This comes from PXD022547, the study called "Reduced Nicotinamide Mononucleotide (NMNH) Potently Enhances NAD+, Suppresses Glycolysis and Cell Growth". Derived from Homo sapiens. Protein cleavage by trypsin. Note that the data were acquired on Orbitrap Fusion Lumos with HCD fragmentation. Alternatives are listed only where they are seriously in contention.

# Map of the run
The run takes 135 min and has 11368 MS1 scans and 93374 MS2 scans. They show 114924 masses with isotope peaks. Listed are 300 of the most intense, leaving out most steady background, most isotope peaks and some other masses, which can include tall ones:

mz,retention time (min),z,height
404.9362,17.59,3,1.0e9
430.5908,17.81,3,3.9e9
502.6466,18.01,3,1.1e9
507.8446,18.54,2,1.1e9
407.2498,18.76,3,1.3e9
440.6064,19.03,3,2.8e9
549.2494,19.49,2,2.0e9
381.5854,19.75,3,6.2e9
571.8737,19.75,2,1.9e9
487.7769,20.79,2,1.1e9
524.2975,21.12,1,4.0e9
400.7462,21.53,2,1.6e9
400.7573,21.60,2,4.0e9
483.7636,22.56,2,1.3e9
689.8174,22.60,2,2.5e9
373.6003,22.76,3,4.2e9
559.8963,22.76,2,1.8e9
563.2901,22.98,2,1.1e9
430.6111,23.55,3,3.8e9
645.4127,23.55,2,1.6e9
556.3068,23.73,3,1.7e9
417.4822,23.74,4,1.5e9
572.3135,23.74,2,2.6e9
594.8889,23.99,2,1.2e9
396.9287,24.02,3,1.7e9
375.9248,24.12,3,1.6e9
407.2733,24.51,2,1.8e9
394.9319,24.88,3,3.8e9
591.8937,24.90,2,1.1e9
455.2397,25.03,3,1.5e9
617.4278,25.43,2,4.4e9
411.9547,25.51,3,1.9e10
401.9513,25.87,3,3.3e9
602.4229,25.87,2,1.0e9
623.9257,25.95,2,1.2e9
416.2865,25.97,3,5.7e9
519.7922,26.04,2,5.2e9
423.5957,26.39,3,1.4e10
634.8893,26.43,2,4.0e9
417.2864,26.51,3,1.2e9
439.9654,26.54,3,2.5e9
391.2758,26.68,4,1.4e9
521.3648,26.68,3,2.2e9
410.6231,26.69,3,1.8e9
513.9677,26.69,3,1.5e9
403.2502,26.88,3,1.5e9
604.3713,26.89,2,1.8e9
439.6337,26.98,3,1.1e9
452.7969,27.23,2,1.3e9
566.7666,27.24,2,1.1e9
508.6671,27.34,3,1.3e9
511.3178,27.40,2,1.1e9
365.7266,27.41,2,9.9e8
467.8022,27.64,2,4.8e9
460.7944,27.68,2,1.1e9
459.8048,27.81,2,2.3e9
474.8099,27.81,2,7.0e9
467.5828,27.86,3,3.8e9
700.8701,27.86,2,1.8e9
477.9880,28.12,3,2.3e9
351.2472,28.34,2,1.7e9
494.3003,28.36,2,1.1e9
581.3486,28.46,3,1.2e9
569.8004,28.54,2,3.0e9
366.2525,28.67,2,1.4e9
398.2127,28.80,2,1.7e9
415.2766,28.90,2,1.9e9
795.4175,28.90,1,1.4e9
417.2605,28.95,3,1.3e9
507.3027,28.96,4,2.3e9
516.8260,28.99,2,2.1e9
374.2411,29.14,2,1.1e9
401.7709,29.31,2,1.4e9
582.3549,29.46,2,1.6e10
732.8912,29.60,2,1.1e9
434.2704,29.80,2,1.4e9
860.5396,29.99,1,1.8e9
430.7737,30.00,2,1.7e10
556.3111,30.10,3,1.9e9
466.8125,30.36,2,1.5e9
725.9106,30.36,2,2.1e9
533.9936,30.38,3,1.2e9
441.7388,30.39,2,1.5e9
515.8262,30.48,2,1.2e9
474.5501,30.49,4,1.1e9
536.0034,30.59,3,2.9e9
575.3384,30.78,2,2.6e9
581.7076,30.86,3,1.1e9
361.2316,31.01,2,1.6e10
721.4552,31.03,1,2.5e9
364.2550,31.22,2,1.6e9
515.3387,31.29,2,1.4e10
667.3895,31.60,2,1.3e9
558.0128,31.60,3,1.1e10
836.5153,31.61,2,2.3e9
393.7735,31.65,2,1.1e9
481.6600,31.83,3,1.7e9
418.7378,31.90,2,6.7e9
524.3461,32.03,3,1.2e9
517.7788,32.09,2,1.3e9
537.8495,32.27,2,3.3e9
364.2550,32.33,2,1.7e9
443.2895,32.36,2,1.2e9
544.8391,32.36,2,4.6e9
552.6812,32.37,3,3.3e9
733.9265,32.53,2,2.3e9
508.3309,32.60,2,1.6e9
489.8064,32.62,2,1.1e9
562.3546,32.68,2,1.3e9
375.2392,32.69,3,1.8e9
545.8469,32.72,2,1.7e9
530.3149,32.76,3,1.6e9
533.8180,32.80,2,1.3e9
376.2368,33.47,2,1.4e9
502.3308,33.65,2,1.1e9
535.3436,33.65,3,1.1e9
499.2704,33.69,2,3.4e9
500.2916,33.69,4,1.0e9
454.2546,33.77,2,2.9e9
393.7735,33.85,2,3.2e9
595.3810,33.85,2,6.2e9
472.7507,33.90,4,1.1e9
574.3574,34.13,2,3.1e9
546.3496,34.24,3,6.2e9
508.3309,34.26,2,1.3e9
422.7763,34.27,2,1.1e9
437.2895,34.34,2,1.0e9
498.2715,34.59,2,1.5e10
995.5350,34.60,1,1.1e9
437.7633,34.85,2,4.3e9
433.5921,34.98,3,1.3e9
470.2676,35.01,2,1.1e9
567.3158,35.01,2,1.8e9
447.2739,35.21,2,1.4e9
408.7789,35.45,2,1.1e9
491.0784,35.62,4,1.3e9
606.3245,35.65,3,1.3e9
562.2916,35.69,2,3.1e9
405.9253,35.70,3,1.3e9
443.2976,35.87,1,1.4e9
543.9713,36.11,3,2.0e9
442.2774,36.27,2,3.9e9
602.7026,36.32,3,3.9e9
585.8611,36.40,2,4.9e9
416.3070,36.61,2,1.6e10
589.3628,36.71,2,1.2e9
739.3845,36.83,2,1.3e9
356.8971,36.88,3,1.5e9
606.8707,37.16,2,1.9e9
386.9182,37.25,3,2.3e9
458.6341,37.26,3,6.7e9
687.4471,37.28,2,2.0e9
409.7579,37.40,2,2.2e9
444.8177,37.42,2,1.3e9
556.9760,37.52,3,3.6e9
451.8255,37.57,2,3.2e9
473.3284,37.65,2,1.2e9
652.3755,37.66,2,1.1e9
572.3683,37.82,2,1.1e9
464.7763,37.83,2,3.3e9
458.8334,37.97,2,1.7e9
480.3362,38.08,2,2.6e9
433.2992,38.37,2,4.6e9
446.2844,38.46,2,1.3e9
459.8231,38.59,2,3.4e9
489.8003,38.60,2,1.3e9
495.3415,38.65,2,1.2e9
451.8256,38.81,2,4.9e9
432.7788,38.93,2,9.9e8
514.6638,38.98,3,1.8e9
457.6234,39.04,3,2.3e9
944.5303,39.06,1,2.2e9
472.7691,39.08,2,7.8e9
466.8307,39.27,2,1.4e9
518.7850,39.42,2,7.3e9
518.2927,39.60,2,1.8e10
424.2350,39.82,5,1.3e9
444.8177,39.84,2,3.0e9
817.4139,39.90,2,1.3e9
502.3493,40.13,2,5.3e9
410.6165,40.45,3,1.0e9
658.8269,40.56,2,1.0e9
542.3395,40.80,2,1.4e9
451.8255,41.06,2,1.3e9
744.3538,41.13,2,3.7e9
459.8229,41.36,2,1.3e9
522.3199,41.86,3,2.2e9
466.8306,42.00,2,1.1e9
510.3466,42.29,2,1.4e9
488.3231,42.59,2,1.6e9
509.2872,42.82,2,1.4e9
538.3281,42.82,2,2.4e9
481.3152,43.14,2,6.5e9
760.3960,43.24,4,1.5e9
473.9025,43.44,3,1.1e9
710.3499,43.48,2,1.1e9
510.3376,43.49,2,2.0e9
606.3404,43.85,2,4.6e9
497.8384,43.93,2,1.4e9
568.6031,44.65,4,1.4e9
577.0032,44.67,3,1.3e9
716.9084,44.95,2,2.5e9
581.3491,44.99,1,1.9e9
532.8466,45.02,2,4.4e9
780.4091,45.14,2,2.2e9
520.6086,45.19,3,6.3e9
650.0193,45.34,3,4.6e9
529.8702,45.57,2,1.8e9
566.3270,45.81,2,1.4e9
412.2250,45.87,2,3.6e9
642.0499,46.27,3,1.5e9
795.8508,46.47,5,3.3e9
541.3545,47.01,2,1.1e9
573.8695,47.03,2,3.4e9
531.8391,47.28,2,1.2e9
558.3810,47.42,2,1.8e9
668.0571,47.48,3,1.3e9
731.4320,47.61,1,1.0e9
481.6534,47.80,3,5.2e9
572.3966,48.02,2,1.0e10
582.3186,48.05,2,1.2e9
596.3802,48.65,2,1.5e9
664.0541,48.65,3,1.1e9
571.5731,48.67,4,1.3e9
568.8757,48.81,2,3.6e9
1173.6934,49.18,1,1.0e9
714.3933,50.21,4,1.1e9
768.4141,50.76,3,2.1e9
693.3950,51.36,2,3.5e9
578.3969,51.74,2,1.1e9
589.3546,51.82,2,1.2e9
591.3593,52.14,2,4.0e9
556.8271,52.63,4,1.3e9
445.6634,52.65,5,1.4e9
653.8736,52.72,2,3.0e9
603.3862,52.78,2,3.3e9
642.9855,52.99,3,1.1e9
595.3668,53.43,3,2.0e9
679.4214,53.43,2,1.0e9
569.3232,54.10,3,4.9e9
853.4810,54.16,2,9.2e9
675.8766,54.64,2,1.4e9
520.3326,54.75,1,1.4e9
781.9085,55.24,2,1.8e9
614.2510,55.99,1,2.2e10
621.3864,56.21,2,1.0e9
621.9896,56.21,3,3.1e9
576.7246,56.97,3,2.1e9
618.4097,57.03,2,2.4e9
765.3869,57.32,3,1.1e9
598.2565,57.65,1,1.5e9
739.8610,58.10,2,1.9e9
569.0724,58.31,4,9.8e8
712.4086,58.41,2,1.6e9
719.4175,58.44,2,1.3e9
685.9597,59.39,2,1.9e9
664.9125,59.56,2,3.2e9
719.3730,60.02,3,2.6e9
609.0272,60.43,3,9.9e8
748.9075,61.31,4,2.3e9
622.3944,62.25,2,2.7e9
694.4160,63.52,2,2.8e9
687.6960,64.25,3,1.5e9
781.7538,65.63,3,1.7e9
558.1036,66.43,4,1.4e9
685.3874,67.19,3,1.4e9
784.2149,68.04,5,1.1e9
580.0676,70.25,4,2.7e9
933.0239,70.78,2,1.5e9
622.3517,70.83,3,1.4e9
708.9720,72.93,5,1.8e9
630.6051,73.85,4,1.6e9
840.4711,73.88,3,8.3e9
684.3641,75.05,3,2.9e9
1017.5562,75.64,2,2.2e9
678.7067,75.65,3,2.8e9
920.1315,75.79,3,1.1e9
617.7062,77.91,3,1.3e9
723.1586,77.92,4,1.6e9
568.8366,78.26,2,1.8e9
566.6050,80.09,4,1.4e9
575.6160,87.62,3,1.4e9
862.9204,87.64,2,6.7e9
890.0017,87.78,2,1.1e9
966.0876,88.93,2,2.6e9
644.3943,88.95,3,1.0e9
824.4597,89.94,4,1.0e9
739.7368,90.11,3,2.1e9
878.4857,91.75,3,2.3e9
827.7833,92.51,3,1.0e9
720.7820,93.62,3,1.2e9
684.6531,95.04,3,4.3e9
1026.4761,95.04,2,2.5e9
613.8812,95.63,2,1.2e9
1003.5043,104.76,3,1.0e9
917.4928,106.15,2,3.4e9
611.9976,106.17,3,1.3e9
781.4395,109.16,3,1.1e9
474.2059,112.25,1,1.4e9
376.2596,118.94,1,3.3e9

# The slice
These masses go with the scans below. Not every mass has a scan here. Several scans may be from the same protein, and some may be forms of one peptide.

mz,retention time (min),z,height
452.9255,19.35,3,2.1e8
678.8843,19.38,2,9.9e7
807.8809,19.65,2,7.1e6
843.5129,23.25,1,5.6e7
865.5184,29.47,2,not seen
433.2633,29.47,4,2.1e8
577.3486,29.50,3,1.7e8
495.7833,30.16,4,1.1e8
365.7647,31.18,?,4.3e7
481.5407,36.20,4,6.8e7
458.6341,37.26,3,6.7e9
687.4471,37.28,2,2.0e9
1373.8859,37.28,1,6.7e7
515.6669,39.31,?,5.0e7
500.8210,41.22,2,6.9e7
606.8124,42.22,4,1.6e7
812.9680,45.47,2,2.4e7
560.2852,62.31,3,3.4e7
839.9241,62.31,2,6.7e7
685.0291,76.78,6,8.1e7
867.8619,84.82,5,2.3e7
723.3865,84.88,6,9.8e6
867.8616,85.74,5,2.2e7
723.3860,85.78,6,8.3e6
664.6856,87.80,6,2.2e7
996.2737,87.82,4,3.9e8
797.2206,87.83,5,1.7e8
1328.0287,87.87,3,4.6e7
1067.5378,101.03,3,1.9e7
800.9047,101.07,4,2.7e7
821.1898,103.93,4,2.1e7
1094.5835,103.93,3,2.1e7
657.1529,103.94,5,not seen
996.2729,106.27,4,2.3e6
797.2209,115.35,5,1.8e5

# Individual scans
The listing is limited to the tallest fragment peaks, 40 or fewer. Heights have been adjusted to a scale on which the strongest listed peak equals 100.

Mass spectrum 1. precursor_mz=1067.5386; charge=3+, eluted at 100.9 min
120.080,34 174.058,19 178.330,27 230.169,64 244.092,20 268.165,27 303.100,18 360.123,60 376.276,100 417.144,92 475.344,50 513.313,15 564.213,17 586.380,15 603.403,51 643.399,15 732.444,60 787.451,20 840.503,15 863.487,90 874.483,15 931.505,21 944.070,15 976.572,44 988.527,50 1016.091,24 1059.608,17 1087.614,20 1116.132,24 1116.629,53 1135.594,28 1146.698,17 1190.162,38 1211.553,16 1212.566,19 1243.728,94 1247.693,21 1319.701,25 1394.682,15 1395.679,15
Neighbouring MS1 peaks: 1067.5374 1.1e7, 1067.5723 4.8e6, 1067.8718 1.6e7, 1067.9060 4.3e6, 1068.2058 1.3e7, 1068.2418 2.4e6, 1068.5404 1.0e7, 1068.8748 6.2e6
Shortlist:
1) (+42.01)-MEGGFGSDFGGSGSGK(+229.16)LDPGLIMEQVK(+229.16), 99%
From: Mitochondrial import inner membrane translocase subunit Tim13 (TIMM13, Q9Y5L4)
Ion assignments:
376.276 y1
475.344 y2
603.403 y3
732.444 y4
863.487 y5
976.572 y6
1243.728 y9
1087.614 y17 2+
1116.132 y18 2+
174.058 b1
303.100 b2
360.123 b3
417.144 b4
564.213 b5
586.380 y3-NH3
244.092 int. EGG
268.165 int. PGL
643.399 int. GK(+229.16)LD
120.080 immonium F
230.169 intact tag
1116.629 y18 2+ isotope

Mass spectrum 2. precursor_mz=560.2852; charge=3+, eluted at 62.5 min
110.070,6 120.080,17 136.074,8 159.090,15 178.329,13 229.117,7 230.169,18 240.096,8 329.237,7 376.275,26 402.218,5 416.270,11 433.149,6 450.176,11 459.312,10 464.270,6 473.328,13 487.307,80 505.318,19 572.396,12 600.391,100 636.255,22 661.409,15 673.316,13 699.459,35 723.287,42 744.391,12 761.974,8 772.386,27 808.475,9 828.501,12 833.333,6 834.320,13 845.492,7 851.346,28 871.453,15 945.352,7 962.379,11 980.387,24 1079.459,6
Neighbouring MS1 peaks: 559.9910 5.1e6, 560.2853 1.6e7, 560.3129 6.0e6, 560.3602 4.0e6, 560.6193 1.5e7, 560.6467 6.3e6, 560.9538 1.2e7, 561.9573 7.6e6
Shortlist:
1) (+229.16)-VSAIVEQSWRDC(+57.02), 99%
From: Ubiquitin-conjugating enzyme E2 A (UBE2A, P49459)
Ion assignments:
450.176 y3
636.255 y4
723.287 y5
851.346 y6
980.387 y7
1079.459 y8
329.237 b1
416.270 b2
487.307 b3
600.391 b4
699.459 b5
828.501 b6
433.149 y3-NH3
833.333 y6-H2O
834.320 y6-NH3
962.379 y7-H2O
459.312 a3
572.396 a4
229.117 int. VE
159.090 immonium W
230.169 intact tag

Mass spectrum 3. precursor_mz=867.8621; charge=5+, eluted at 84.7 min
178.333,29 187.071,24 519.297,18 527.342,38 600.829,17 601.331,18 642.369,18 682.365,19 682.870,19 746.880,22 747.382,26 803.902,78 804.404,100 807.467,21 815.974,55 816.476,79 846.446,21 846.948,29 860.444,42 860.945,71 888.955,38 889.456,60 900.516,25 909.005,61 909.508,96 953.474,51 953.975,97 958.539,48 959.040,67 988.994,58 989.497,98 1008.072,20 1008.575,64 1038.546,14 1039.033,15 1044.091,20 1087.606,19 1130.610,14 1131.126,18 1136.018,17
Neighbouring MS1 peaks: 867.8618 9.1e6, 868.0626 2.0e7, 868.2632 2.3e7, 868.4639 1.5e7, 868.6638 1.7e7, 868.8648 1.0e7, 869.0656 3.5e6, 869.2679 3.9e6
Shortlist:
1) (+229.16)-ILTVEDHYYEGGIGEAVSSAVVGEPGITVTHLAVNR(+0.98)VPR, 70%
2) (+229.16)-ILTVEDHYYEGGIGEAVSSAVVGEPGITVTHLAVN(+0.98)RVPR, 20%
These differ only in where the modification sits.
From: Transketolase (TKT, P29401)
Ion assignments (best match):
642.369 y5
815.974 y15 2+
909.005 y17 2+
958.539 y18 2+
1008.072 y19 2+
900.516 b6
519.297 b7 2+
600.829 b8 2+
682.365 b9 2+
746.880 b10 2+
803.902 b12 2+
860.444 b13 2+
888.955 b14 2+
953.474 b15 2+
988.994 b16 2+
807.467 y15-NH3 2+
601.331 b8 2+ isotope
682.870 b9 2+ isotope
747.382 b10 2+ isotope
804.404 b12 2+ isotope
816.476 y15 2+ isotope
860.945 b13 2+ isotope
889.456 b14 2+ isotope
909.508 y17 2+ isotope
953.975 b15 2+ isotope
959.040 y18 2+ isotope
989.497 b16 2+ isotope

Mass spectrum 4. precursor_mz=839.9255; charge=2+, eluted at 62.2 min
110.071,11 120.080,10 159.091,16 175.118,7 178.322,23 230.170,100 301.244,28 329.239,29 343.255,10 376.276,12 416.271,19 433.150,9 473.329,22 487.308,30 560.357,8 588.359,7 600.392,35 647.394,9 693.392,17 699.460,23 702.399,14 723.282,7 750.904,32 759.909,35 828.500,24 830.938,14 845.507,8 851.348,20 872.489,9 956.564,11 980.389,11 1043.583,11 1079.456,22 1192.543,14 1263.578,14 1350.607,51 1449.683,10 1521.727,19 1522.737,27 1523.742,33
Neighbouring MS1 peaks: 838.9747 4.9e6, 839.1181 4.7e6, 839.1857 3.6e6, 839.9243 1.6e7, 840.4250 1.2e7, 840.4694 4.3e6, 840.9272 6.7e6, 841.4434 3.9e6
The same neutral mass as scan 2, in a different charge state and at about the same time. Recurring here: that scan's b3, b4, b5, b6, y5, y6, y7 and y8.
Shortlist:
1) (+229.16)-VSAIVEQSWRDC(+57.02), 99%
From: Ubiquitin-conjugating enzyme E2 A (UBE2A, P49459)
Ion assignments:
723.282 y5
851.348 y6
980.389 y7
1079.456 y8
1192.543 y9
1263.578 y10
1350.607 y11
329.239 b1
416.271 b2
487.308 b3
600.392 b4
699.460 b5
828.500 b6
956.564 b7
693.392 b10 2+
750.904 b11 2+
433.150 y3-NH3
301.244 a1
159.091 immonium W
230.170 intact tag

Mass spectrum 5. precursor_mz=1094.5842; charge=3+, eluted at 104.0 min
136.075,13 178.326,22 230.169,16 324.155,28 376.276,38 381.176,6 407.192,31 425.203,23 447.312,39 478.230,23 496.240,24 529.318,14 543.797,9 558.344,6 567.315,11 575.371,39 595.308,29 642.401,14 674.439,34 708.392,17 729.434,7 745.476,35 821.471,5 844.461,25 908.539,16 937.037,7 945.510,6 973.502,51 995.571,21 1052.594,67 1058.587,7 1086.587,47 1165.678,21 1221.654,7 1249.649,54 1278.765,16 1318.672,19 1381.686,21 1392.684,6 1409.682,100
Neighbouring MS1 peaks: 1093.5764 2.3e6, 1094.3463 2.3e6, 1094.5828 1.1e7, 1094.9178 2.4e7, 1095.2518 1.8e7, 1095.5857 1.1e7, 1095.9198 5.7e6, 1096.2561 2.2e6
Shortlist:
1) (+229.16)-EGILSDEIYC(+57.02)PPETAVLLGSYAVQAK(+229.16), 99%
From: Ezrin (EZR, P15311)
Ion assignments:
376.276 y1
447.312 y2
575.371 y3
674.439 y4
745.476 y5
908.539 y6
995.571 y7
1052.594 y8
1165.678 y9
1278.765 y10
937.037 y16 2+
529.318 b3
642.401 b4
729.434 b5
844.461 b6
973.502 b7
1086.587 b8
1249.649 b9
1409.682 b10
558.344 y3-NH3
945.510 a7
1058.587 a8
1221.654 a9
1381.686 a10
324.155 int. PPE
425.203 int. PPET
496.240 int. PPETA
595.308 int. PPETAV
136.075 immonium Y
230.169 intact tag

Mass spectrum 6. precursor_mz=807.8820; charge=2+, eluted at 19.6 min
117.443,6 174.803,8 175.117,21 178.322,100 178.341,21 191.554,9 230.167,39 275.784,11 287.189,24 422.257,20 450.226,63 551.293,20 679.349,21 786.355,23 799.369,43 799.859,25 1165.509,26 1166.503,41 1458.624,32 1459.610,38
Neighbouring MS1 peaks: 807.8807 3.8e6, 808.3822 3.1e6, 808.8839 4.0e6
Shortlist:
1) (+229.16)-GYTQENQDTSSR, 90%
From: E3 ubiquitin-protein ligase TRIM38 (TRIM38, O00635)
Ion assignments:
175.117 y1
450.226 y4
1165.509 y10
287.189 b1
551.293 b3
679.349 b4
422.257 a2
799.369 parent-NH3 2+
230.167 intact tag

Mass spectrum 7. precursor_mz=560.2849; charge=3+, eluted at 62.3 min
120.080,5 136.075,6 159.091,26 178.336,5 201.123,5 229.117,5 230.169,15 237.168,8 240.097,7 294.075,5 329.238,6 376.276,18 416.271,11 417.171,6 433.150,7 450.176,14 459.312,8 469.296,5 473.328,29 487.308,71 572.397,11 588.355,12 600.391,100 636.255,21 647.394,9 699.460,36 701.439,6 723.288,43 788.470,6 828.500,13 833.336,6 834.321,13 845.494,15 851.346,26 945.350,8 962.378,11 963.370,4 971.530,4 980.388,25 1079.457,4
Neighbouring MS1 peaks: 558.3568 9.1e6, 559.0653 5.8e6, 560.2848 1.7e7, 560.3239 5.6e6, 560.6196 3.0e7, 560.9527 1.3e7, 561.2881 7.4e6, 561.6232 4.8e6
Same precursor as scan 2 and at about the same time. Recurring here: that scan's b5, b6, y3, y4, y5, y6, y7 and y8.
Shortlist:
1) (+229.16)-VSAIVEQSWRDC(+57.02), 99%
From: Ubiquitin-conjugating enzyme E2 A (UBE2A, P49459)
Ion assignments:
294.075 y2
450.176 y3
636.255 y4
723.288 y5
851.346 y6
980.388 y7
1079.457 y8
329.238 b1
416.271 b2
487.308 b3
600.391 b4
699.460 b5
828.500 b6
433.150 y3-NH3
833.336 y6-H2O
834.321 y6-NH3
417.171 y6-H2O 2+
962.378 y7-H2O
963.370 y7-NH3
469.296 b3-H2O
459.312 a3
572.397 a4
201.123 int. VE-CO
229.117 int. VE
159.091 immonium W
230.169 intact tag

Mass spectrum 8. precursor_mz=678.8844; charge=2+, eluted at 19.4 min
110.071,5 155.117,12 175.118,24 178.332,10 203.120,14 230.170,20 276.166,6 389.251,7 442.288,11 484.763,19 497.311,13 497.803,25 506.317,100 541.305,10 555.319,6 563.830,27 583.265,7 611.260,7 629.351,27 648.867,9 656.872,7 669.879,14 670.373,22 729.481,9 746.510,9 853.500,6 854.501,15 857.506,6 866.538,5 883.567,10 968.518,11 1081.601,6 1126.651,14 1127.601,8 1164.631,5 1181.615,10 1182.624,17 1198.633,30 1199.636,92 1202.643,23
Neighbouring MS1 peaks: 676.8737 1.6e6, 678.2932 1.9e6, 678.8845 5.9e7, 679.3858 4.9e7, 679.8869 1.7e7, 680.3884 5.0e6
Shortlist:
1) VMDQHK(+229.16)LTR, 99%
From: Ezrin (EZR, P15311)
Ion assignments:
175.118 y1
276.166 y2
389.251 y3
746.510 y4
883.567 y5
442.288 y5 2+
506.317 y6 2+
1126.651 y7
563.830 y7 2+
629.351 y8 2+
611.260 b5
968.518 b6
484.763 b6 2+
1081.601 b7
541.305 b7 2+
729.481 y4-NH3
866.538 y5-NH3
497.311 y6-H2O 2+
497.803 y6-NH3 2+
555.319 y7-NH3 2+
1164.631 b8-H2O
203.120 a2
583.265 a5
669.879 parent-H2O 2+
670.373 parent-NH3 2+
110.071 immonium H
230.170 intact tag

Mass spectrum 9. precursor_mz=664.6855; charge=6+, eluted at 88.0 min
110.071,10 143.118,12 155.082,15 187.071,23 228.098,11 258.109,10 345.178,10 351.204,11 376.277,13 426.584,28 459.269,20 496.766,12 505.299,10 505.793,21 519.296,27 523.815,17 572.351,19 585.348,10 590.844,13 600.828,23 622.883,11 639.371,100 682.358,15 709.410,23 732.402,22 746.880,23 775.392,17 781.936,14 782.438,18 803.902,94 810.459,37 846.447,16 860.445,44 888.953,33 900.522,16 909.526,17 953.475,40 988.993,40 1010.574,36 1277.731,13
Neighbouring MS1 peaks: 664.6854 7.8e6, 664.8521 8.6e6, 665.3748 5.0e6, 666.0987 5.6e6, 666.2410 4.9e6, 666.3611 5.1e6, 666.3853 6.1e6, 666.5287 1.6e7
Shortlist:
1) (+229.16)-ILTVEDHYYEGGIGEAVSSAVVGEPGITVTHLAVNR selected as M+1, 99%
From: Transketolase (TKT, P29401)
Ion assignments:
459.269 y4
572.351 y5
709.410 y6
810.459 y7
909.526 y8
1010.574 y9
505.793 y9 2+
590.844 y11 2+
1277.731 y12
639.371 y12 2+
426.584 y12 3+
732.402 y14 2+
781.936 y15 2+
900.522 b6
519.296 b7 2+
600.828 b8 2+
682.358 b9 2+
746.880 b10 2+
775.392 b11 2+
803.902 b12 2+
860.445 b13 2+
888.953 b14 2+
953.475 b15 2+
988.993 b16 2+
155.082 int. PG
187.071 int. EG
258.109 int. GEA
345.178 int. AVSS
110.071 immonium H
782.438 y15 2+ isotope

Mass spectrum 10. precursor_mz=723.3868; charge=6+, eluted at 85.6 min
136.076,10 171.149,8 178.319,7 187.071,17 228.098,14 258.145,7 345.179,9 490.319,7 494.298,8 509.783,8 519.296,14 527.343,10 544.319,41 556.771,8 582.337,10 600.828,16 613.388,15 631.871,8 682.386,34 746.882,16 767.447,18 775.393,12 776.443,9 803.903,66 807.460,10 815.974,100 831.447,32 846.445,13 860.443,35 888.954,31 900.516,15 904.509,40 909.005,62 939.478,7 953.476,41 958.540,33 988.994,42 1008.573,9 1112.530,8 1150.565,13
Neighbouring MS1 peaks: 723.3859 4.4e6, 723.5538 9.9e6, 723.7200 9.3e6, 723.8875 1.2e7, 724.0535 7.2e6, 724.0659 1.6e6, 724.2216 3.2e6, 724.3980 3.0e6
Shortlist:
1) (+229.16)-ILTVEDHYYEGGIGEAVSSAVVGEPGITVTHLAVN(+0.98)RVPR, 80%
From: Transketolase (TKT, P29401), if the peptide is right
Ion assignments:
527.343 y4
582.337 y10 2+
631.871 y11 2+
767.447 y14 2+
815.974 y15 2+
544.319 y15 3+
909.005 y17 2+
958.540 y18 2+
519.296 b7 2+
600.828 b8 2+
746.882 b10 2+
775.393 b11 2+
803.903 b12 2+
860.443 b13 2+
888.954 b14 2+
953.476 b15 2+
988.994 b16 2+
807.460 y15-NH3 2+
187.071 int. EG
258.145 int. AVS
345.179 int. AVSS
136.076 immonium Y

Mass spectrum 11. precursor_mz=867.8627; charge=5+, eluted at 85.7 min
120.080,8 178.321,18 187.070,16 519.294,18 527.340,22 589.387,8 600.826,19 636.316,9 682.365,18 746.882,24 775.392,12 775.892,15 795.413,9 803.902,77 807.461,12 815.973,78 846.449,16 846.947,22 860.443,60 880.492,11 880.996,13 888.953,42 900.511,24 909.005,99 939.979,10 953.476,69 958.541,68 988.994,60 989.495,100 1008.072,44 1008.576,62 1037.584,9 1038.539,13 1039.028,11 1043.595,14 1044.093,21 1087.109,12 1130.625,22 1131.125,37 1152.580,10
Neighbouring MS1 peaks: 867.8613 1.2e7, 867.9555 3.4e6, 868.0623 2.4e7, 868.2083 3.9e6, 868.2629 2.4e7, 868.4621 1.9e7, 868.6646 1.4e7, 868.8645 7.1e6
Shortlist:
1) (+229.16)-ILTVEDHYYEGGIGEAVSSAVVGEPGITVTHLAVN(+0.98)RVPR, 60%
2) (+229.16)-ILTVEDHYYEGGIGEAVSSAVVGEPGITVTHLAVNR(+0.98)VPR, 35%
These differ only in where the modification sits.
From: Transketolase (TKT, P29401)
Ion assignments (best match):
527.340 y4
815.973 y15 2+
880.492 y16 2+
909.005 y17 2+
958.541 y18 2+
1008.072 y19 2+
1043.595 y20 2+
1087.109 y21 2+
1130.625 y22 2+
1037.584 b7
519.294 b7 2+
600.826 b8 2+
682.365 b9 2+
746.882 b10 2+
775.392 b11 2+
803.902 b12 2+
860.443 b13 2+
888.953 b14 2+
953.476 b15 2+
988.994 b16 2+
807.461 y15-NH3 2+
187.070 int. EG
775.892 b11 2+ isotope
880.996 y16 2+ isotope
989.495 b16 2+ isotope
1008.576 y19 2+ isotope
1044.093 y20 2+ isotope
1131.125 y22 2+ isotope

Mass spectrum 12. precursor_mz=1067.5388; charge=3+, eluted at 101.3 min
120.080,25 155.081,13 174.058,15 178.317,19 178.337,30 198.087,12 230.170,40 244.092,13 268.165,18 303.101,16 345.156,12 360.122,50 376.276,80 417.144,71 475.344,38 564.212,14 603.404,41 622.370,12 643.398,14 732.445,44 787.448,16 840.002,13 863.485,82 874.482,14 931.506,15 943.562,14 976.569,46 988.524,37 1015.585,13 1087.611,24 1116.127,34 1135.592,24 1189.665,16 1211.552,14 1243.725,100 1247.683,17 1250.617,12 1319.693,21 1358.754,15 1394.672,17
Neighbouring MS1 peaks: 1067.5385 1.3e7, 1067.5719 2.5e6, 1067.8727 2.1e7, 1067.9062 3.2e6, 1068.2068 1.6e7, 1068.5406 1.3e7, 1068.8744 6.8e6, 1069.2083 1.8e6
Same precursor as scan 1 and at about the same time. The peaks in common include that scan's y2, y3, y4, y5, y6, y9, y17 2+ and y18 2+.
Shortlist:
1) (+42.01)-MEGGFGSDFGGSGSGK(+229.16)LDPGLIMEQVK(+229.16), 99%
From: Mitochondrial import inner membrane translocase subunit Tim13 (TIMM13, Q9Y5L4)
Ion assignments:
376.276 y1
475.344 y2
603.404 y3
732.445 y4
863.485 y5
976.569 y6
1243.725 y9
622.370 y9 2+
1358.754 y10
943.562 y13 2+
1015.585 y15 2+
1087.611 y17 2+
1116.127 y18 2+
1189.665 y19 2+
174.058 b1
303.101 b2
360.122 b3
417.144 b4
564.212 b5
155.081 int. PG
244.092 int. EGG
268.165 int. PGL
643.398 int. GK(+229.16)LD
120.080 immonium F
230.170 intact tag

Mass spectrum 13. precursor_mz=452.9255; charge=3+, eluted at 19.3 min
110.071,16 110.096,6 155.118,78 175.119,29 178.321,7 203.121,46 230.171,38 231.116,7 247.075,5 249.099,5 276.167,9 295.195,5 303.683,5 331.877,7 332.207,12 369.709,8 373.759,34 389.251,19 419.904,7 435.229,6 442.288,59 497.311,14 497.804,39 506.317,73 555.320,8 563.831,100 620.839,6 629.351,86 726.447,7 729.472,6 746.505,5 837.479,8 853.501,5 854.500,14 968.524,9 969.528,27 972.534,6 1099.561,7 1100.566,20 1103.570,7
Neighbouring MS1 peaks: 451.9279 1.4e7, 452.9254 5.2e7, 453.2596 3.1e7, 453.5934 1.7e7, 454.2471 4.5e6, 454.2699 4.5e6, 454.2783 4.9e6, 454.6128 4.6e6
The same neutral mass as scan 8, in a different charge state and at about the same time. Recurring here: scan 8's y1, y2, y3, y4, y5 2+, y6 2+, y7 2+ and y8 2+.
Shortlist:
1) VMDQHK(+229.16)LTR, 99%
From: Ezrin (EZR, P15311)
Ion assignments:
175.119 y1
276.167 y2
389.251 y3
746.505 y4
373.759 y4 2+
442.288 y5 2+
506.317 y6 2+
563.831 y7 2+
629.351 y8 2+
419.904 y8 3+
231.116 b2
968.524 b6
497.311 y6-H2O 2+
497.804 y6-NH3 2+
555.320 y7-NH3 2+
620.839 y8-NH3 2+
203.121 a2
247.075 int. MD
110.071 immonium H
230.171 intact tag

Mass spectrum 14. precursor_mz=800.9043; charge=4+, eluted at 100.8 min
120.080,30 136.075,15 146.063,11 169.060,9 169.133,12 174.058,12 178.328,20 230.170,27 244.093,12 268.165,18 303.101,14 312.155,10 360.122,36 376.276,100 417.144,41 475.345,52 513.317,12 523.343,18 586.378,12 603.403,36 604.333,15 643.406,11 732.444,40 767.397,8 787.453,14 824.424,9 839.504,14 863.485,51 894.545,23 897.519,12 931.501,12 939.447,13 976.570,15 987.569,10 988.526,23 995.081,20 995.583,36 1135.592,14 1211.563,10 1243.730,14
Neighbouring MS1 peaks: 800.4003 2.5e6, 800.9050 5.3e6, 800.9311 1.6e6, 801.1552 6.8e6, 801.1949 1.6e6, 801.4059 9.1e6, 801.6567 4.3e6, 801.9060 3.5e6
Same neutral mass as scan 1, in a different charge state and at about the same time. Recurring here: that scan's b4, y1, y2, y3, y4, y5, y6 and y9.
Shortlist:
1) (+42.01)-MEGGFGSDFGGSGSGK(+229.16)LDPGLIMEQVK(+229.16), 90%
From: Mitochondrial import inner membrane translocase subunit Tim13 (TIMM13, Q9Y5L4)
Ion assignments:
376.276 y1
475.345 y2
603.403 y3
732.444 y4
863.485 y5
976.570 y6
1243.730 y9
174.058 b1
303.101 b2
360.122 b3
417.144 b4
586.378 y3-NH3
146.063 a1
244.093 int. EGG
268.165 int. PGL
120.080 immonium F
230.170 intact tag

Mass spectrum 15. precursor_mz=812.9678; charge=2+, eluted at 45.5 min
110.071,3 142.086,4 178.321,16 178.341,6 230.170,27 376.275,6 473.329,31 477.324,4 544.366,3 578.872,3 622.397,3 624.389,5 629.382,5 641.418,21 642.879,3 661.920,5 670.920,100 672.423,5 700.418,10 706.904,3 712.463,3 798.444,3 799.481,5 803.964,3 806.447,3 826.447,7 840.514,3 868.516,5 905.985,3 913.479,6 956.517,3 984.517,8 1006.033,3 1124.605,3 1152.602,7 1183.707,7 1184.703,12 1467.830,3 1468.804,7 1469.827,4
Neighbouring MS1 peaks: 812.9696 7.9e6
Shortlist:
1) (+229.16)-PDPSK(+72.02)SAPAPK(+229.16), 75%
From: Histone H2B type 3-B (H2BC26, Q8N257), if the peptide is right
Ion assignments:
376.275 y1
473.329 y2
544.366 y3
641.418 y4
712.463 y5
799.481 y6
826.447 b5
913.479 b6
984.517 b7
1152.602 b9
624.389 y4-NH3
956.517 a7
803.964 parent-H2O 2+
230.170 intact tag

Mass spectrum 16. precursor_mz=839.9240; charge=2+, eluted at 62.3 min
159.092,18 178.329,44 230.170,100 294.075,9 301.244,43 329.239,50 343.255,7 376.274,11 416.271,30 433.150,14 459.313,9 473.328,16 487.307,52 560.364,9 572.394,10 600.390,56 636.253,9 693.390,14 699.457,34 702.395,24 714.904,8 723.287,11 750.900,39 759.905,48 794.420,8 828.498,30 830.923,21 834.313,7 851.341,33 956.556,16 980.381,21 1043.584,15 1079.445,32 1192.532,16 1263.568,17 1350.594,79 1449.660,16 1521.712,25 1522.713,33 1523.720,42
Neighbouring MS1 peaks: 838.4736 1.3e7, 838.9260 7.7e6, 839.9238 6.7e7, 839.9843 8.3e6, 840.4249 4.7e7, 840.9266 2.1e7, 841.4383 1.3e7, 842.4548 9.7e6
Same neutral mass as scan 2, in a different charge state and at about the same time. Shared peaks include that scan's b4, b5, b6, y4, y5, y6, y7 and y8.
Shortlist:
1) (+229.16)-VSAIVEQSWRDC(+57.02), 99%
From: Ubiquitin-conjugating enzyme E2 A (UBE2A, P49459)
Ion assignments:
294.075 y2
636.253 y4
723.287 y5
851.341 y6
980.381 y7
1079.445 y8
1192.532 y9
1263.568 y10
1350.594 y11
329.239 b1
416.271 b2
487.307 b3
600.390 b4
699.457 b5
828.498 b6
956.556 b7
1043.584 b8
693.390 b10 2+
750.900 b11 2+
433.150 y3-NH3
834.313 y6-NH3
301.244 a1
459.313 a3
572.394 a4
830.923 parent-H2O 2+
159.092 immonium W
230.170 intact tag

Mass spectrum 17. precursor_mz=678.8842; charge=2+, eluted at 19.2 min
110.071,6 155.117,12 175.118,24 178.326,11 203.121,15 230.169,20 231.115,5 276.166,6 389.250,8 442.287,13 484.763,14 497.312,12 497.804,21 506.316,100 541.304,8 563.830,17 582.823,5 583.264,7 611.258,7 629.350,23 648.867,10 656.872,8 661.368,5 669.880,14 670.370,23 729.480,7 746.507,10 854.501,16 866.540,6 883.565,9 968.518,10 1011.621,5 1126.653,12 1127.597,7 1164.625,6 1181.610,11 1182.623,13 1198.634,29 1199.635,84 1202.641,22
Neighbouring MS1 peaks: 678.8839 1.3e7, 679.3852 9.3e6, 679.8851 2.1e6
The same precursor as scan 8 and at about the same time. The peaks in common include scan 8's y3, y4, y5, y5 2+, y6 2+, y7, y7 2+ and y8 2+.
Shortlist:
1) VMDQHK(+229.16)LTR, 99%
From: Ezrin (EZR, P15311)
Ion assignments:
175.118 y1
276.166 y2
389.250 y3
746.507 y4
883.565 y5
442.287 y5 2+
1011.621 y6
506.316 y6 2+
1126.653 y7
563.830 y7 2+
629.350 y8 2+
231.115 b2
611.258 b5
968.518 b6
484.763 b6 2+
541.304 b7 2+
729.480 y4-NH3
866.540 y5-NH3
497.312 y6-H2O 2+
497.804 y6-NH3 2+
582.823 b8-H2O 2+
203.121 a2
583.264 a5
669.880 parent-H2O 2+
670.370 parent-NH3 2+
110.071 immonium H
230.169 intact tag

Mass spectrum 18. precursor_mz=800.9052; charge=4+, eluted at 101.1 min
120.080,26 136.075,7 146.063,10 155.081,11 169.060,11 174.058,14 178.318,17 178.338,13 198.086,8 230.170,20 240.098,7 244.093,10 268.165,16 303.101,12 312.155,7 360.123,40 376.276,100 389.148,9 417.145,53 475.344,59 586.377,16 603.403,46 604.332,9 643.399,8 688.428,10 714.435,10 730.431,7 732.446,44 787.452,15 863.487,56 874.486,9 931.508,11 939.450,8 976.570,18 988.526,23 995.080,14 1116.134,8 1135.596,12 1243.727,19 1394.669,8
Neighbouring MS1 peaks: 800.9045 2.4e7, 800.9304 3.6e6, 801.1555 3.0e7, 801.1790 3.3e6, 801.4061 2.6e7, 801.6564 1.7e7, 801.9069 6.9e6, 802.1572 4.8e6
The same neutral mass as scan 1, at another charge and at about the same time. Shared peaks include that scan's y1, y2, y3, y4, y5, y6, y9 and y18 2+.
Shortlist:
1) (+42.01)-MEGGFGSDFGGSGSGK(+229.16)LDPGLIMEQVK(+229.16), 90%
From: Mitochondrial import inner membrane translocase subunit Tim13 (TIMM13, Q9Y5L4)
Ion assignments:
376.276 y1
475.344 y2
603.403 y3
732.446 y4
863.487 y5
976.570 y6
1243.727 y9
1116.134 y18 2+
174.058 b1
303.101 b2
360.123 b3
417.145 b4
586.377 y3-NH3
714.435 y4-H2O
146.063 a1
389.148 a4
155.081 int. PG
244.093 int. EGG
268.165 int. PGL
643.399 int. GK(+229.16)LD
120.080 immonium F
230.170 intact tag

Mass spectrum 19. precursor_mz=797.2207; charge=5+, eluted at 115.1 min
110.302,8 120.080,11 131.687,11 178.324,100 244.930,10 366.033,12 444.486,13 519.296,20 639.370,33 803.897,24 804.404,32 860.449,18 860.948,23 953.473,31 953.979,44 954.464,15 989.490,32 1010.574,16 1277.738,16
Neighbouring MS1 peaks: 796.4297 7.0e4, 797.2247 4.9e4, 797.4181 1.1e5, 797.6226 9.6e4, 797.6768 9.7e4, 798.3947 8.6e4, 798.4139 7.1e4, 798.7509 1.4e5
Shortlist:
1) (+229.16)-ILTVEDHYYEGGIGEAVSSAVVGEPGITVTHLAVNR, 60%
From: Transketolase (TKT, P29401), if the peptide is right
Ion assignments:
1010.574 y9
1277.738 y12
639.370 y12 2+
519.296 b7 2+
803.897 b12 2+
860.449 b13 2+
953.473 b15 2+
804.404 b12 2+ isotope
860.948 b13 2+ isotope
953.979 b15 2+ isotope

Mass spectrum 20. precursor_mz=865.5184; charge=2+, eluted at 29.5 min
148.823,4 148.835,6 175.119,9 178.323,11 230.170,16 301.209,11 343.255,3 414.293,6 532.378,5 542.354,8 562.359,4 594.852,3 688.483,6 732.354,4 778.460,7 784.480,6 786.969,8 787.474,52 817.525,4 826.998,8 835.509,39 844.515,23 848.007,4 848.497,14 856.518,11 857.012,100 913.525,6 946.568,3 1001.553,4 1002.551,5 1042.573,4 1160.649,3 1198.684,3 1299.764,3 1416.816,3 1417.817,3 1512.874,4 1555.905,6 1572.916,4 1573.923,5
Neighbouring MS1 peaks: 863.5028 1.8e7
Shortlist:
1) (+229.16)-ALQLEEERK(+229.16)R, 99%
From: Ezrin (EZR, P15311)
Ion assignments:
175.119 y1
532.378 y2
688.483 y3
817.525 y4
946.568 y5
594.852 y7 2+
301.209 b1
414.293 b2
542.354 b3
784.480 b5
913.525 b6
1042.573 b7
778.460 b9 2+
856.518 parent-H2O 2+
857.012 parent-NH3 2+
230.170 intact tag

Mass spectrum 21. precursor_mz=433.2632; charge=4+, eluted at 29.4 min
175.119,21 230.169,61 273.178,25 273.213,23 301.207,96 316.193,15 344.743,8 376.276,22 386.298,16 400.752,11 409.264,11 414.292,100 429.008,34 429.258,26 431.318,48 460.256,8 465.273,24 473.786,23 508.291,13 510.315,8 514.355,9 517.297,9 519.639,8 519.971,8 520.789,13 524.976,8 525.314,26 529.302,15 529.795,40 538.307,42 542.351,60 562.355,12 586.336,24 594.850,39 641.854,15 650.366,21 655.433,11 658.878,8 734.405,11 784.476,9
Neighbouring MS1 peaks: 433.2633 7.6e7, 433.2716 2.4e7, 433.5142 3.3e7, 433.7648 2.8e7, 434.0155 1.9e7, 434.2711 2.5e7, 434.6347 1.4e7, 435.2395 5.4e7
The same neutral mass as scan 20, in a different charge state and at about the same time. The peaks in common include scan 20's b1, b2, b3, b5, y1 and y7 2+.
Shortlist:
1) (+229.16)-ALQLEEERK(+229.16)R, 99%
From: Ezrin (EZR, P15311)
Ion assignments:
175.119 y1
344.743 y3 2+
409.264 y4 2+
273.178 y4 3+
473.786 y5 2+
316.193 y5 3+
538.307 y6 2+
594.850 y7 2+
658.878 y8 2+
301.207 b1
414.292 b2
542.351 b3
655.433 b4
784.476 b5
400.752 y4-NH3 2+
465.273 y5-NH3 2+
529.302 y6-H2O 2+
529.795 y6-NH3 2+
586.336 y7-NH3 2+
650.366 y8-NH3 2+
273.213 a1
386.298 a2
514.355 a3
429.008 parent-NH3 4+
230.169 intact tag
429.258 parent-NH3 4+ isotope

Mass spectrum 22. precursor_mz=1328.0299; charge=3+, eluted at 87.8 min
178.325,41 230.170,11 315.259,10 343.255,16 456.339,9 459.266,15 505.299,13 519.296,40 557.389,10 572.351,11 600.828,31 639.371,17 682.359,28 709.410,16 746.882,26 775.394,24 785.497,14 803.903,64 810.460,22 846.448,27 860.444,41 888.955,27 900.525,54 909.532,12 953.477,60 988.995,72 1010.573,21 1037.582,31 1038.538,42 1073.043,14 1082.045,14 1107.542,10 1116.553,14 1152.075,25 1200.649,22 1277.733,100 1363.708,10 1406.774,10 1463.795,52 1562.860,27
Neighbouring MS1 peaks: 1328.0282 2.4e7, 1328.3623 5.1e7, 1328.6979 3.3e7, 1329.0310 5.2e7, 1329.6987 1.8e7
Shortlist:
1) (+229.16)-ILTVEDHYYEGGIGEAVSSAVVGEPGITVTHLAVNR, 99%
From: Transketolase (TKT, P29401)
Ion assignments:
459.266 y4
572.351 y5
709.410 y6
810.460 y7
909.532 y8
1010.573 y9
1277.733 y12
639.371 y12 2+
1406.774 y13
1463.795 y14
1562.860 y15
343.255 b1
456.339 b2
557.389 b3
785.497 b5
900.525 b6
1037.582 b7
519.296 b7 2+
1200.649 b8
600.828 b8 2+
1363.708 b9
682.359 b9 2+
746.882 b10 2+
775.394 b11 2+
803.903 b12 2+
860.444 b13 2+
888.955 b14 2+
953.477 b15 2+
988.995 b16 2+
1038.538 b17 2+
1082.045 b18 2+
1073.043 b18-H2O 2+
1116.553 b19-H2O 2+
1152.075 b20-H2O 2+
315.259 a1
230.170 intact tag

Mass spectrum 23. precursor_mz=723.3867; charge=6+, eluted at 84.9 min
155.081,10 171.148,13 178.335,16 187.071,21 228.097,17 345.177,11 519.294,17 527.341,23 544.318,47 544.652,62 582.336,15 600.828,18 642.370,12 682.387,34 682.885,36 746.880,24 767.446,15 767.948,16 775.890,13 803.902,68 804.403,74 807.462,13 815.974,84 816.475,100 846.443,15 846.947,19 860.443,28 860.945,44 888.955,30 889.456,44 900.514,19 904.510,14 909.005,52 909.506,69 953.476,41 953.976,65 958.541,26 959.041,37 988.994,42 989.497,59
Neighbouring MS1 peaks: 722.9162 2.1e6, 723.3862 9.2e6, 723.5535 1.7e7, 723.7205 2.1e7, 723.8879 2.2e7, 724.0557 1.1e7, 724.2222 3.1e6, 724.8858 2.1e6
Against scan 22, this peptide measures about 353.21 Da heavier. Shared peaks include scan 22's b7 2+, b8 2+, b10 2+, b12 2+, b13 2+, b14 2+, b15 2+ and b16 2+. Shifted by that mass, divided by the ion's charge: that scan's y12 2+ to 815.974 (y15 2+ here).
Shortlist:
1) (+229.16)-ILTVEDHYYEGGIGEAVSSAVVGEPGITVTHLAVN(+0.98)RVPR, 85%
From: Transketolase (TKT, P29401)
Ion assignments:
527.341 y4
642.370 y5
582.336 y10 2+
767.446 y14 2+
815.974 y15 2+
544.318 y15 3+
909.005 y17 2+
958.541 y18 2+
519.294 b7 2+
600.828 b8 2+
746.880 b10 2+
803.902 b12 2+
860.443 b13 2+
888.955 b14 2+
953.476 b15 2+
988.994 b16 2+
807.462 y15-NH3 2+
155.081 int. PG
187.071 int. EG
345.177 int. AVSS
544.652 y15 3+ isotope
767.948 y14 2+ isotope
804.403 b12 2+ isotope
816.475 y15 2+ isotope
860.945 b13 2+ isotope
889.456 b14 2+ isotope
909.506 y17 2+ isotope
953.976 b15 2+ isotope
959.041 y18 2+ isotope
989.497 b16 2+ isotope

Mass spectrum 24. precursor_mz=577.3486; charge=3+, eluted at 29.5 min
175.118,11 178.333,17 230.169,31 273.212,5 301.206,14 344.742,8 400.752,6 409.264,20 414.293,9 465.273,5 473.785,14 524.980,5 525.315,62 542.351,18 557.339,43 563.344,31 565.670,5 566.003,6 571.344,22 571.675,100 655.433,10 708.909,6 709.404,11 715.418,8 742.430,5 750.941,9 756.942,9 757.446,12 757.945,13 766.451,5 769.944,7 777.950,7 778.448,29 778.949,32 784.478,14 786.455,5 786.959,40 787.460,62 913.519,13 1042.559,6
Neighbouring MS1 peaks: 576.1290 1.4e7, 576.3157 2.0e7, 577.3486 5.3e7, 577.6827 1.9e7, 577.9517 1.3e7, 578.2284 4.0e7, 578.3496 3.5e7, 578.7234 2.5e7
The same neutral mass as scan 21, in a different charge state and at about the same time. Shared peaks include that scan's b2, b3, b4, b5, y1, y3 2+, y4 2+ and y5 2+.
Shortlist:
1) (+229.16)-ALQLEEERK(+229.16)R, 99%
From: Ezrin (EZR, P15311)
Ion assignments:
175.118 y1
344.742 y3 2+
409.264 y4 2+
473.785 y5 2+
715.418 y9 2+
301.206 b1
414.293 b2
542.351 b3
655.433 b4
784.478 b5
913.519 b6
1042.559 b7
400.752 y4-NH3 2+
465.273 y5-NH3 2+
769.944 b9-NH3 2+
273.212 a1
571.344 parent-H2O 3+
571.675 parent-NH3 3+
230.169 intact tag

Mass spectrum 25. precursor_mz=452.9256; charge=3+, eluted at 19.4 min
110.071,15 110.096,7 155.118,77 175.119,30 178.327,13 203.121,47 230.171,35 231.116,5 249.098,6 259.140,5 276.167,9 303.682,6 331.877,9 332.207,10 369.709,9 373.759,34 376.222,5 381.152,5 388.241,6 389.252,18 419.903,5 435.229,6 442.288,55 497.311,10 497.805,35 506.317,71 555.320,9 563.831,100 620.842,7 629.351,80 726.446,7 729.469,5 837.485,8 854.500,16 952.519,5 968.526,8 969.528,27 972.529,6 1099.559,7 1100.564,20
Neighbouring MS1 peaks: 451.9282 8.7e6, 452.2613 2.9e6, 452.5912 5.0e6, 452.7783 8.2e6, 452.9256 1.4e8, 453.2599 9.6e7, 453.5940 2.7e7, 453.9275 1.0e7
The same precursor as scan 13 and at about the same time. Shared peaks include that scan's y2, y3, y4 2+, y5 2+, y6 2+, y7 2+, y8 2+ and y8 3+.
Shortlist:
1) VMDQHK(+229.16)LTR, 99%
From: Ezrin (EZR, P15311)
Ion assignments:
175.119 y1
276.167 y2
389.252 y3
373.759 y4 2+
442.288 y5 2+
506.317 y6 2+
563.831 y7 2+
376.222 y7 3+
629.351 y8 2+
419.903 y8 3+
231.116 b2
968.526 b6
259.140 y2-NH3
497.311 y6-H2O 2+
497.805 y6-NH3 2+
555.320 y7-NH3 2+
620.842 y8-NH3 2+
203.121 a2
381.152 int. DQH
110.071 immonium H
230.171 intact tag

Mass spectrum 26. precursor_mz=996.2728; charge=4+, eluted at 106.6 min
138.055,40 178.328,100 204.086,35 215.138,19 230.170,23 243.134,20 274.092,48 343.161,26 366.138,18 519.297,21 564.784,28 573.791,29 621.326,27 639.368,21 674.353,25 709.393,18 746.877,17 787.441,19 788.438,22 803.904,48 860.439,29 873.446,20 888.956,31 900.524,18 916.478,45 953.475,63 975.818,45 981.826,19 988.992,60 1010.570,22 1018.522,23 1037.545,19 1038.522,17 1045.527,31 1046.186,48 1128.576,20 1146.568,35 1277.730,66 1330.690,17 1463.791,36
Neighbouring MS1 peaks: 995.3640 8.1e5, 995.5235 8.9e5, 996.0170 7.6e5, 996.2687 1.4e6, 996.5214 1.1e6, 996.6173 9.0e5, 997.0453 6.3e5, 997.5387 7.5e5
Same neutral mass as scan 22, at another charge, but 19 min later. Shared peaks include that scan's b14 2+, b15 2+, b16 2+, b17 2+, y9, y12, y12 2+ and y14.
Shortlist:
1) (+229.16)-ILTVEDHYYEGGIGEAVSSAVVGEPGITVTHLAVNR, 90%
From: Transketolase (TKT, P29401)
Ion assignments:
1010.570 y9
1277.730 y12
639.368 y12 2+
1463.791 y14
900.524 b6
519.297 b7 2+
746.877 b10 2+
803.904 b12 2+
860.439 b13 2+
888.956 b14 2+
953.475 b15 2+
988.992 b16 2+
1038.522 b17 2+
230.170 intact tag

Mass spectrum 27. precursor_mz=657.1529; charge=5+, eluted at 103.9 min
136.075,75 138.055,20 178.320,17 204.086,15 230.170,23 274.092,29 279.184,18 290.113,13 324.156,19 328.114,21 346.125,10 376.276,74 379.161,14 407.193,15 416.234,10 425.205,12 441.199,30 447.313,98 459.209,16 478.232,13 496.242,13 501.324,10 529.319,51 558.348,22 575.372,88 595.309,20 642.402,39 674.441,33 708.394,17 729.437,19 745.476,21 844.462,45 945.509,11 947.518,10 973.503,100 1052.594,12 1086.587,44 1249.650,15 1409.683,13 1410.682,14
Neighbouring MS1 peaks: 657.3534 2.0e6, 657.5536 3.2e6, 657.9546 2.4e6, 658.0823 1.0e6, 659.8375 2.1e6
Same neutral mass as scan 5, at another charge and at about the same time. Shared peaks include scan 5's b9, b10, y1, y2, y3, y4, y5 and y8.
Shortlist:
1) (+229.16)-EGILSDEIYC(+57.02)PPETAVLLGSYAVQAK(+229.16), 99%
From: Ezrin (EZR, P15311)
Ion assignments:
376.276 y1
447.313 y2
575.372 y3
674.441 y4
745.476 y5
1052.594 y8
416.234 b2
529.319 b3
642.402 b4
729.437 b5
844.462 b6
973.503 b7
1086.587 b8
1249.650 b9
1409.683 b10
558.348 y3-NH3
501.324 a3
945.509 a7
324.156 int. PPE
379.161 int. GSYA
425.205 int. PPET
496.242 int. PPETA
595.309 int. PPETAV
136.075 immonium Y
230.170 intact tag
1410.682 b10 isotope

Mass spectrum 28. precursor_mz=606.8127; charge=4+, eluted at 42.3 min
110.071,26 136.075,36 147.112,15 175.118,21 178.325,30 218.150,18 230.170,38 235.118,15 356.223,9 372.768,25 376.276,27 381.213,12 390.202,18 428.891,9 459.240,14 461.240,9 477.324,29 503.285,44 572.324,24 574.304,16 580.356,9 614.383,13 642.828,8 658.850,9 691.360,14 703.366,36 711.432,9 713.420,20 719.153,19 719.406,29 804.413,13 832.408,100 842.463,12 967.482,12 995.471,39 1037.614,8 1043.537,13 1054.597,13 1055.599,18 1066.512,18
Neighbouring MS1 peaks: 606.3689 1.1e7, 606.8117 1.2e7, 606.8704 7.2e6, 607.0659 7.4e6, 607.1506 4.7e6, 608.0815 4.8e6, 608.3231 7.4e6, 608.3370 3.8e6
Shortlist:
1) (+229.16)-C(+57.02)LPIESNPHSFDSPHTK(+229.16), 99%
From: Activating signal cointegrator 1 complex subunit 3 (ASCC3, Q8N3C0)
Ion assignments:
376.276 y1
477.324 y2
614.383 y3
711.432 y4
356.223 y4 2+
574.304 y8 2+
642.828 y9 2+
428.891 y9 3+
691.360 y10 2+
461.240 y10 3+
390.202 b1
503.285 b2
713.420 b4
842.463 b5
1043.537 b7
110.071 immonium H
230.170 intact tag

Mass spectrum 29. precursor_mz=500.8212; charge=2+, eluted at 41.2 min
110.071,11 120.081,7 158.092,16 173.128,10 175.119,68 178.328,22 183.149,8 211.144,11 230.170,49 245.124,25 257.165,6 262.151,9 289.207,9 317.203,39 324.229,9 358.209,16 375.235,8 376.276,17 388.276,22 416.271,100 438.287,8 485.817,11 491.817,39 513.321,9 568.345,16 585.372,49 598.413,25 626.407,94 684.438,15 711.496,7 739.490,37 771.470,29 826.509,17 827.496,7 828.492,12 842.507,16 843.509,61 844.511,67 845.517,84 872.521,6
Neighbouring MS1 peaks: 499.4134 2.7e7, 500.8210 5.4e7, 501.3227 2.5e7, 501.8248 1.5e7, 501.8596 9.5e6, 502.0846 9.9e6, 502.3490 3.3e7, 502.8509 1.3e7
Shortlist:
1) (+229.16)-SVPILSR, 99%
From: Activating signal cointegrator 1 complex subunit 3 (ASCC3, Q8N3C0)
Ion assignments:
175.119 y1
262.151 y2
375.235 y3
585.372 y5
684.438 y6
317.203 b1
416.271 b2
513.321 b3
626.407 b4
739.490 b5
158.092 y1-NH3
245.124 y2-NH3
358.209 y3-NH3
568.345 y5-NH3
289.207 a1
388.276 a2
598.413 a4
711.496 a5
491.817 parent-H2O 2+
183.149 int. PI-CO
211.144 int. PI
324.229 int. PIL
230.170 intact tag

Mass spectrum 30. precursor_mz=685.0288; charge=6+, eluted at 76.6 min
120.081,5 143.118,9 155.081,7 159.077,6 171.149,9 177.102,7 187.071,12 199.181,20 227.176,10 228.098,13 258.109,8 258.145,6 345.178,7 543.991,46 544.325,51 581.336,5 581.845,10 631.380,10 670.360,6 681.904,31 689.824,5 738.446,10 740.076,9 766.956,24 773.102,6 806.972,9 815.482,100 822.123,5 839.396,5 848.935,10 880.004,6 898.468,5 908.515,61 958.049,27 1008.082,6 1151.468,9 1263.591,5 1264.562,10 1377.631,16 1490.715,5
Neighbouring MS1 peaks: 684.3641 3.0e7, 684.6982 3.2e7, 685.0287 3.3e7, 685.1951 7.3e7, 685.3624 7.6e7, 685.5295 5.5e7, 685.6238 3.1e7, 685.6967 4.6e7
Shortlist:
1) ILTVEDHYYEGGIGEAVSSAVVGEPGITVTHLAVNRVPR, 90%
From: Transketolase (TKT, P29401)
Ion assignments:
581.845 y10 2+
631.380 y11 2+
681.904 y12 2+
738.446 y13 2+
766.956 y14 2+
815.482 y15 2+
543.991 y15 3+
880.004 y16 2+
908.515 y17 2+
958.049 y18 2+
227.176 b2
1263.591 b10
1377.631 b12
1490.715 b13
806.972 y15-NH3 2+
199.181 a2
155.081 int. PG
159.077 int. SA
187.071 int. EG
258.109 int. GEA
258.145 int. AVS
345.178 int. AVSS
544.325 y15 3+ isotope

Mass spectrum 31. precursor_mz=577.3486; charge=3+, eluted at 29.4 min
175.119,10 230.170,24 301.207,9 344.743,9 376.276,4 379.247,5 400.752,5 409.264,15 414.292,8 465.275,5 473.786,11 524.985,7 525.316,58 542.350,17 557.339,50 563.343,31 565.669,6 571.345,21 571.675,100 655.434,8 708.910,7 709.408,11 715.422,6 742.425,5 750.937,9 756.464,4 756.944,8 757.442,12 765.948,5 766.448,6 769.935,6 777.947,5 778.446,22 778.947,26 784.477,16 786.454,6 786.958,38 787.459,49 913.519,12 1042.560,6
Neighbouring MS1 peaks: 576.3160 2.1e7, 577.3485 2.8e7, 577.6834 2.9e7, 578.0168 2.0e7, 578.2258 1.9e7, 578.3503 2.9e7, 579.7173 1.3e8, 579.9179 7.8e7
The same precursor as scan 24 and at about the same time. The peaks in common include that scan's b5, b6, b7, y1, y3 2+, y4 2+, y5 2+ and y9 2+.
Shortlist:
1) (+229.16)-ALQLEEERK(+229.16)R, 99%
From: Ezrin (EZR, P15311)
Ion assignments:
175.119 y1
344.743 y3 2+
409.264 y4 2+
473.786 y5 2+
715.422 y9 2+
301.207 b1
414.292 b2
542.350 b3
655.434 b4
784.477 b5
913.519 b6
1042.560 b7
400.752 y4-NH3 2+
465.275 y5-NH3 2+
571.345 parent-H2O 3+
571.675 parent-NH3 3+
230.170 intact tag

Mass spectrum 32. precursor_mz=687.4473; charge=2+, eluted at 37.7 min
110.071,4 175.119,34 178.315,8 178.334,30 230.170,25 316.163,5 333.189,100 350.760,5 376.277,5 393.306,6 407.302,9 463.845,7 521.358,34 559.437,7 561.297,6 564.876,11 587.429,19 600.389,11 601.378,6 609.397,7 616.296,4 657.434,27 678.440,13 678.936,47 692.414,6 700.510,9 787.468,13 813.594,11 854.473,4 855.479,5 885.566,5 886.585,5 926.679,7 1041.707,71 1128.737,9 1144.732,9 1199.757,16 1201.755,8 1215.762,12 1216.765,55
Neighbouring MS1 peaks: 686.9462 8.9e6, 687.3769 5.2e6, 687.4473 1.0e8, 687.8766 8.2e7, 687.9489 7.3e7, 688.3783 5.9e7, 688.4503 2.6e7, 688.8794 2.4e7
Shortlist:
1) (+229.16)-K(+229.16)LILDSAR, 99%
From: Transketolase (TKT, P29401)
Ion assignments:
175.119 y1
333.189 y3
561.297 y5
787.468 y7
587.429 b1
700.510 b2
813.594 b3
926.679 b4
463.845 b4 2+
1041.707 b5
521.358 b5 2+
1128.737 b6
564.876 b6 2+
600.389 b7 2+
316.163 y3-NH3
559.437 a1
678.440 parent-H2O 2+
678.936 parent-NH3 2+
230.170 intact tag

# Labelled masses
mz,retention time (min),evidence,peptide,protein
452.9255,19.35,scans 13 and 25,VMDQHK(+229.16)LTR,EZR
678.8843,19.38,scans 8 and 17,VMDQHK(+229.16)LTR,EZR
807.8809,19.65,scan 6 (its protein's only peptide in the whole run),(+229.16)-GYTQENQDTSSR,TRIM38 (rests on one peptide)
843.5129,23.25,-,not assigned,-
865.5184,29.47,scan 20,(+229.16)-ALQLEEERK(+229.16)R,EZR
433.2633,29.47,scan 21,(+229.16)-ALQLEEERK(+229.16)R,EZR
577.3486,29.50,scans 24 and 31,(+229.16)-ALQLEEERK(+229.16)R,EZR
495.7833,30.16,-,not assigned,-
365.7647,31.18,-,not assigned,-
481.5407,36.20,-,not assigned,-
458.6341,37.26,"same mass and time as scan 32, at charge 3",(+229.16)-K(+229.16)LILDSAR,TKT
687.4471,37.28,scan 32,(+229.16)-K(+229.16)LILDSAR,TKT
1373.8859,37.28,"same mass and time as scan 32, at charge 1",(+229.16)-K(+229.16)LILDSAR,TKT
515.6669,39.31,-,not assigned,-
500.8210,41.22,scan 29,(+229.16)-SVPILSR,ASCC3
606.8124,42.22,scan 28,(+229.16)-C(+57.02)LPIESNPHSFDSPHTK(+229.16),ASCC3
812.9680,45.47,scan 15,(+229.16)-PDPSK(+72.02)SAPAPK(+229.16) (uncertain),"H2BC26, if the peptide is right"
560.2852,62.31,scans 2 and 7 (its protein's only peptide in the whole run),(+229.16)-VSAIVEQSWRDC(+57.02),UBE2A (rests on one peptide)
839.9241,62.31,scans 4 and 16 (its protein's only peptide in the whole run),(+229.16)-VSAIVEQSWRDC(+57.02),UBE2A (rests on one peptide)
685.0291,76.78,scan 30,ILTVEDHYYEGGIGEAVSSAVVGEPGITVTHLAVNRVPR,TKT
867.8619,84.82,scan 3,(+229.16)-ILTVEDHYYEGGIGEAVSSAVVGEPGITVTHLAVNR(+0.98)VPR (site uncertain),TKT
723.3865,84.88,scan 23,(+229.16)-ILTVEDHYYEGGIGEAVSSAVVGEPGITVTHLAVN(+0.98)RVPR,TKT
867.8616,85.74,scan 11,(+229.16)-ILTVEDHYYEGGIGEAVSSAVVGEPGITVTHLAVN(+0.98)RVPR (site uncertain),TKT
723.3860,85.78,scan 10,(+229.16)-ILTVEDHYYEGGIGEAVSSAVVGEPGITVTHLAVN(+0.98)RVPR (uncertain),"TKT, if the peptide is right"
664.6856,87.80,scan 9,(+229.16)-ILTVEDHYYEGGIGEAVSSAVVGEPGITVTHLAVNR selected as M+1,TKT
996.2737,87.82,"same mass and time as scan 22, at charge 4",(+229.16)-ILTVEDHYYEGGIGEAVSSAVVGEPGITVTHLAVNR,TKT
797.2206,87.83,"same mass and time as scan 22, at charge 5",(+229.16)-ILTVEDHYYEGGIGEAVSSAVVGEPGITVTHLAVNR,TKT
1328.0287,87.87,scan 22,(+229.16)-ILTVEDHYYEGGIGEAVSSAVVGEPGITVTHLAVNR,TKT
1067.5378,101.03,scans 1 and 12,(+42.01)-MEGGFGSDFGGSGSGK(+229.16)LDPGLIMEQVK(+229.16),TIMM13
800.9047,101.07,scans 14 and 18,(+42.01)-MEGGFGSDFGGSGSGK(+229.16)LDPGLIMEQVK(+229.16),TIMM13
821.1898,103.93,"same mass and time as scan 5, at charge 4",(+229.16)-EGILSDEIYC(+57.02)PPETAVLLGSYAVQAK(+229.16),EZR
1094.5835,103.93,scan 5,(+229.16)-EGILSDEIYC(+57.02)PPETAVLLGSYAVQAK(+229.16),EZR
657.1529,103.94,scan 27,(+229.16)-EGILSDEIYC(+57.02)PPETAVLLGSYAVQAK(+229.16),EZR
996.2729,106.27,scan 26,(+229.16)-ILTVEDHYYEGGIGEAVSSAVVGEPGITVTHLAVNR,TKT
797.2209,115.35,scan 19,(+229.16)-ILTVEDHYYEGGIGEAVSSAVVGEPGITVTHLAVNR (uncertain),"TKT, if the peptide is right"

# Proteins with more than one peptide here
- Scans 3, 9, 11, 22, 23, 26, 30 and 32: 3 peptides of Transketolase (TKT, P29401). These scans cover residues 543-550 and 556-594 of its 623 residues. Scans 10 and 19 may belong here too.
- Scans 5, 8, 13, 17, 20, 21, 24, 25, 27 and 31: 3 peptides of Ezrin (EZR, P15311). These scans cover residues 108-133, 157-165 and 372-381 of its 586 residues.
- Scans 28 and 29: 2 peptides of Activating signal cointegrator 1 complex subunit 3 (ASCC3, Q8N3C0). These scans cover residues 385-391 and 1874-1890 of its 2202 residues.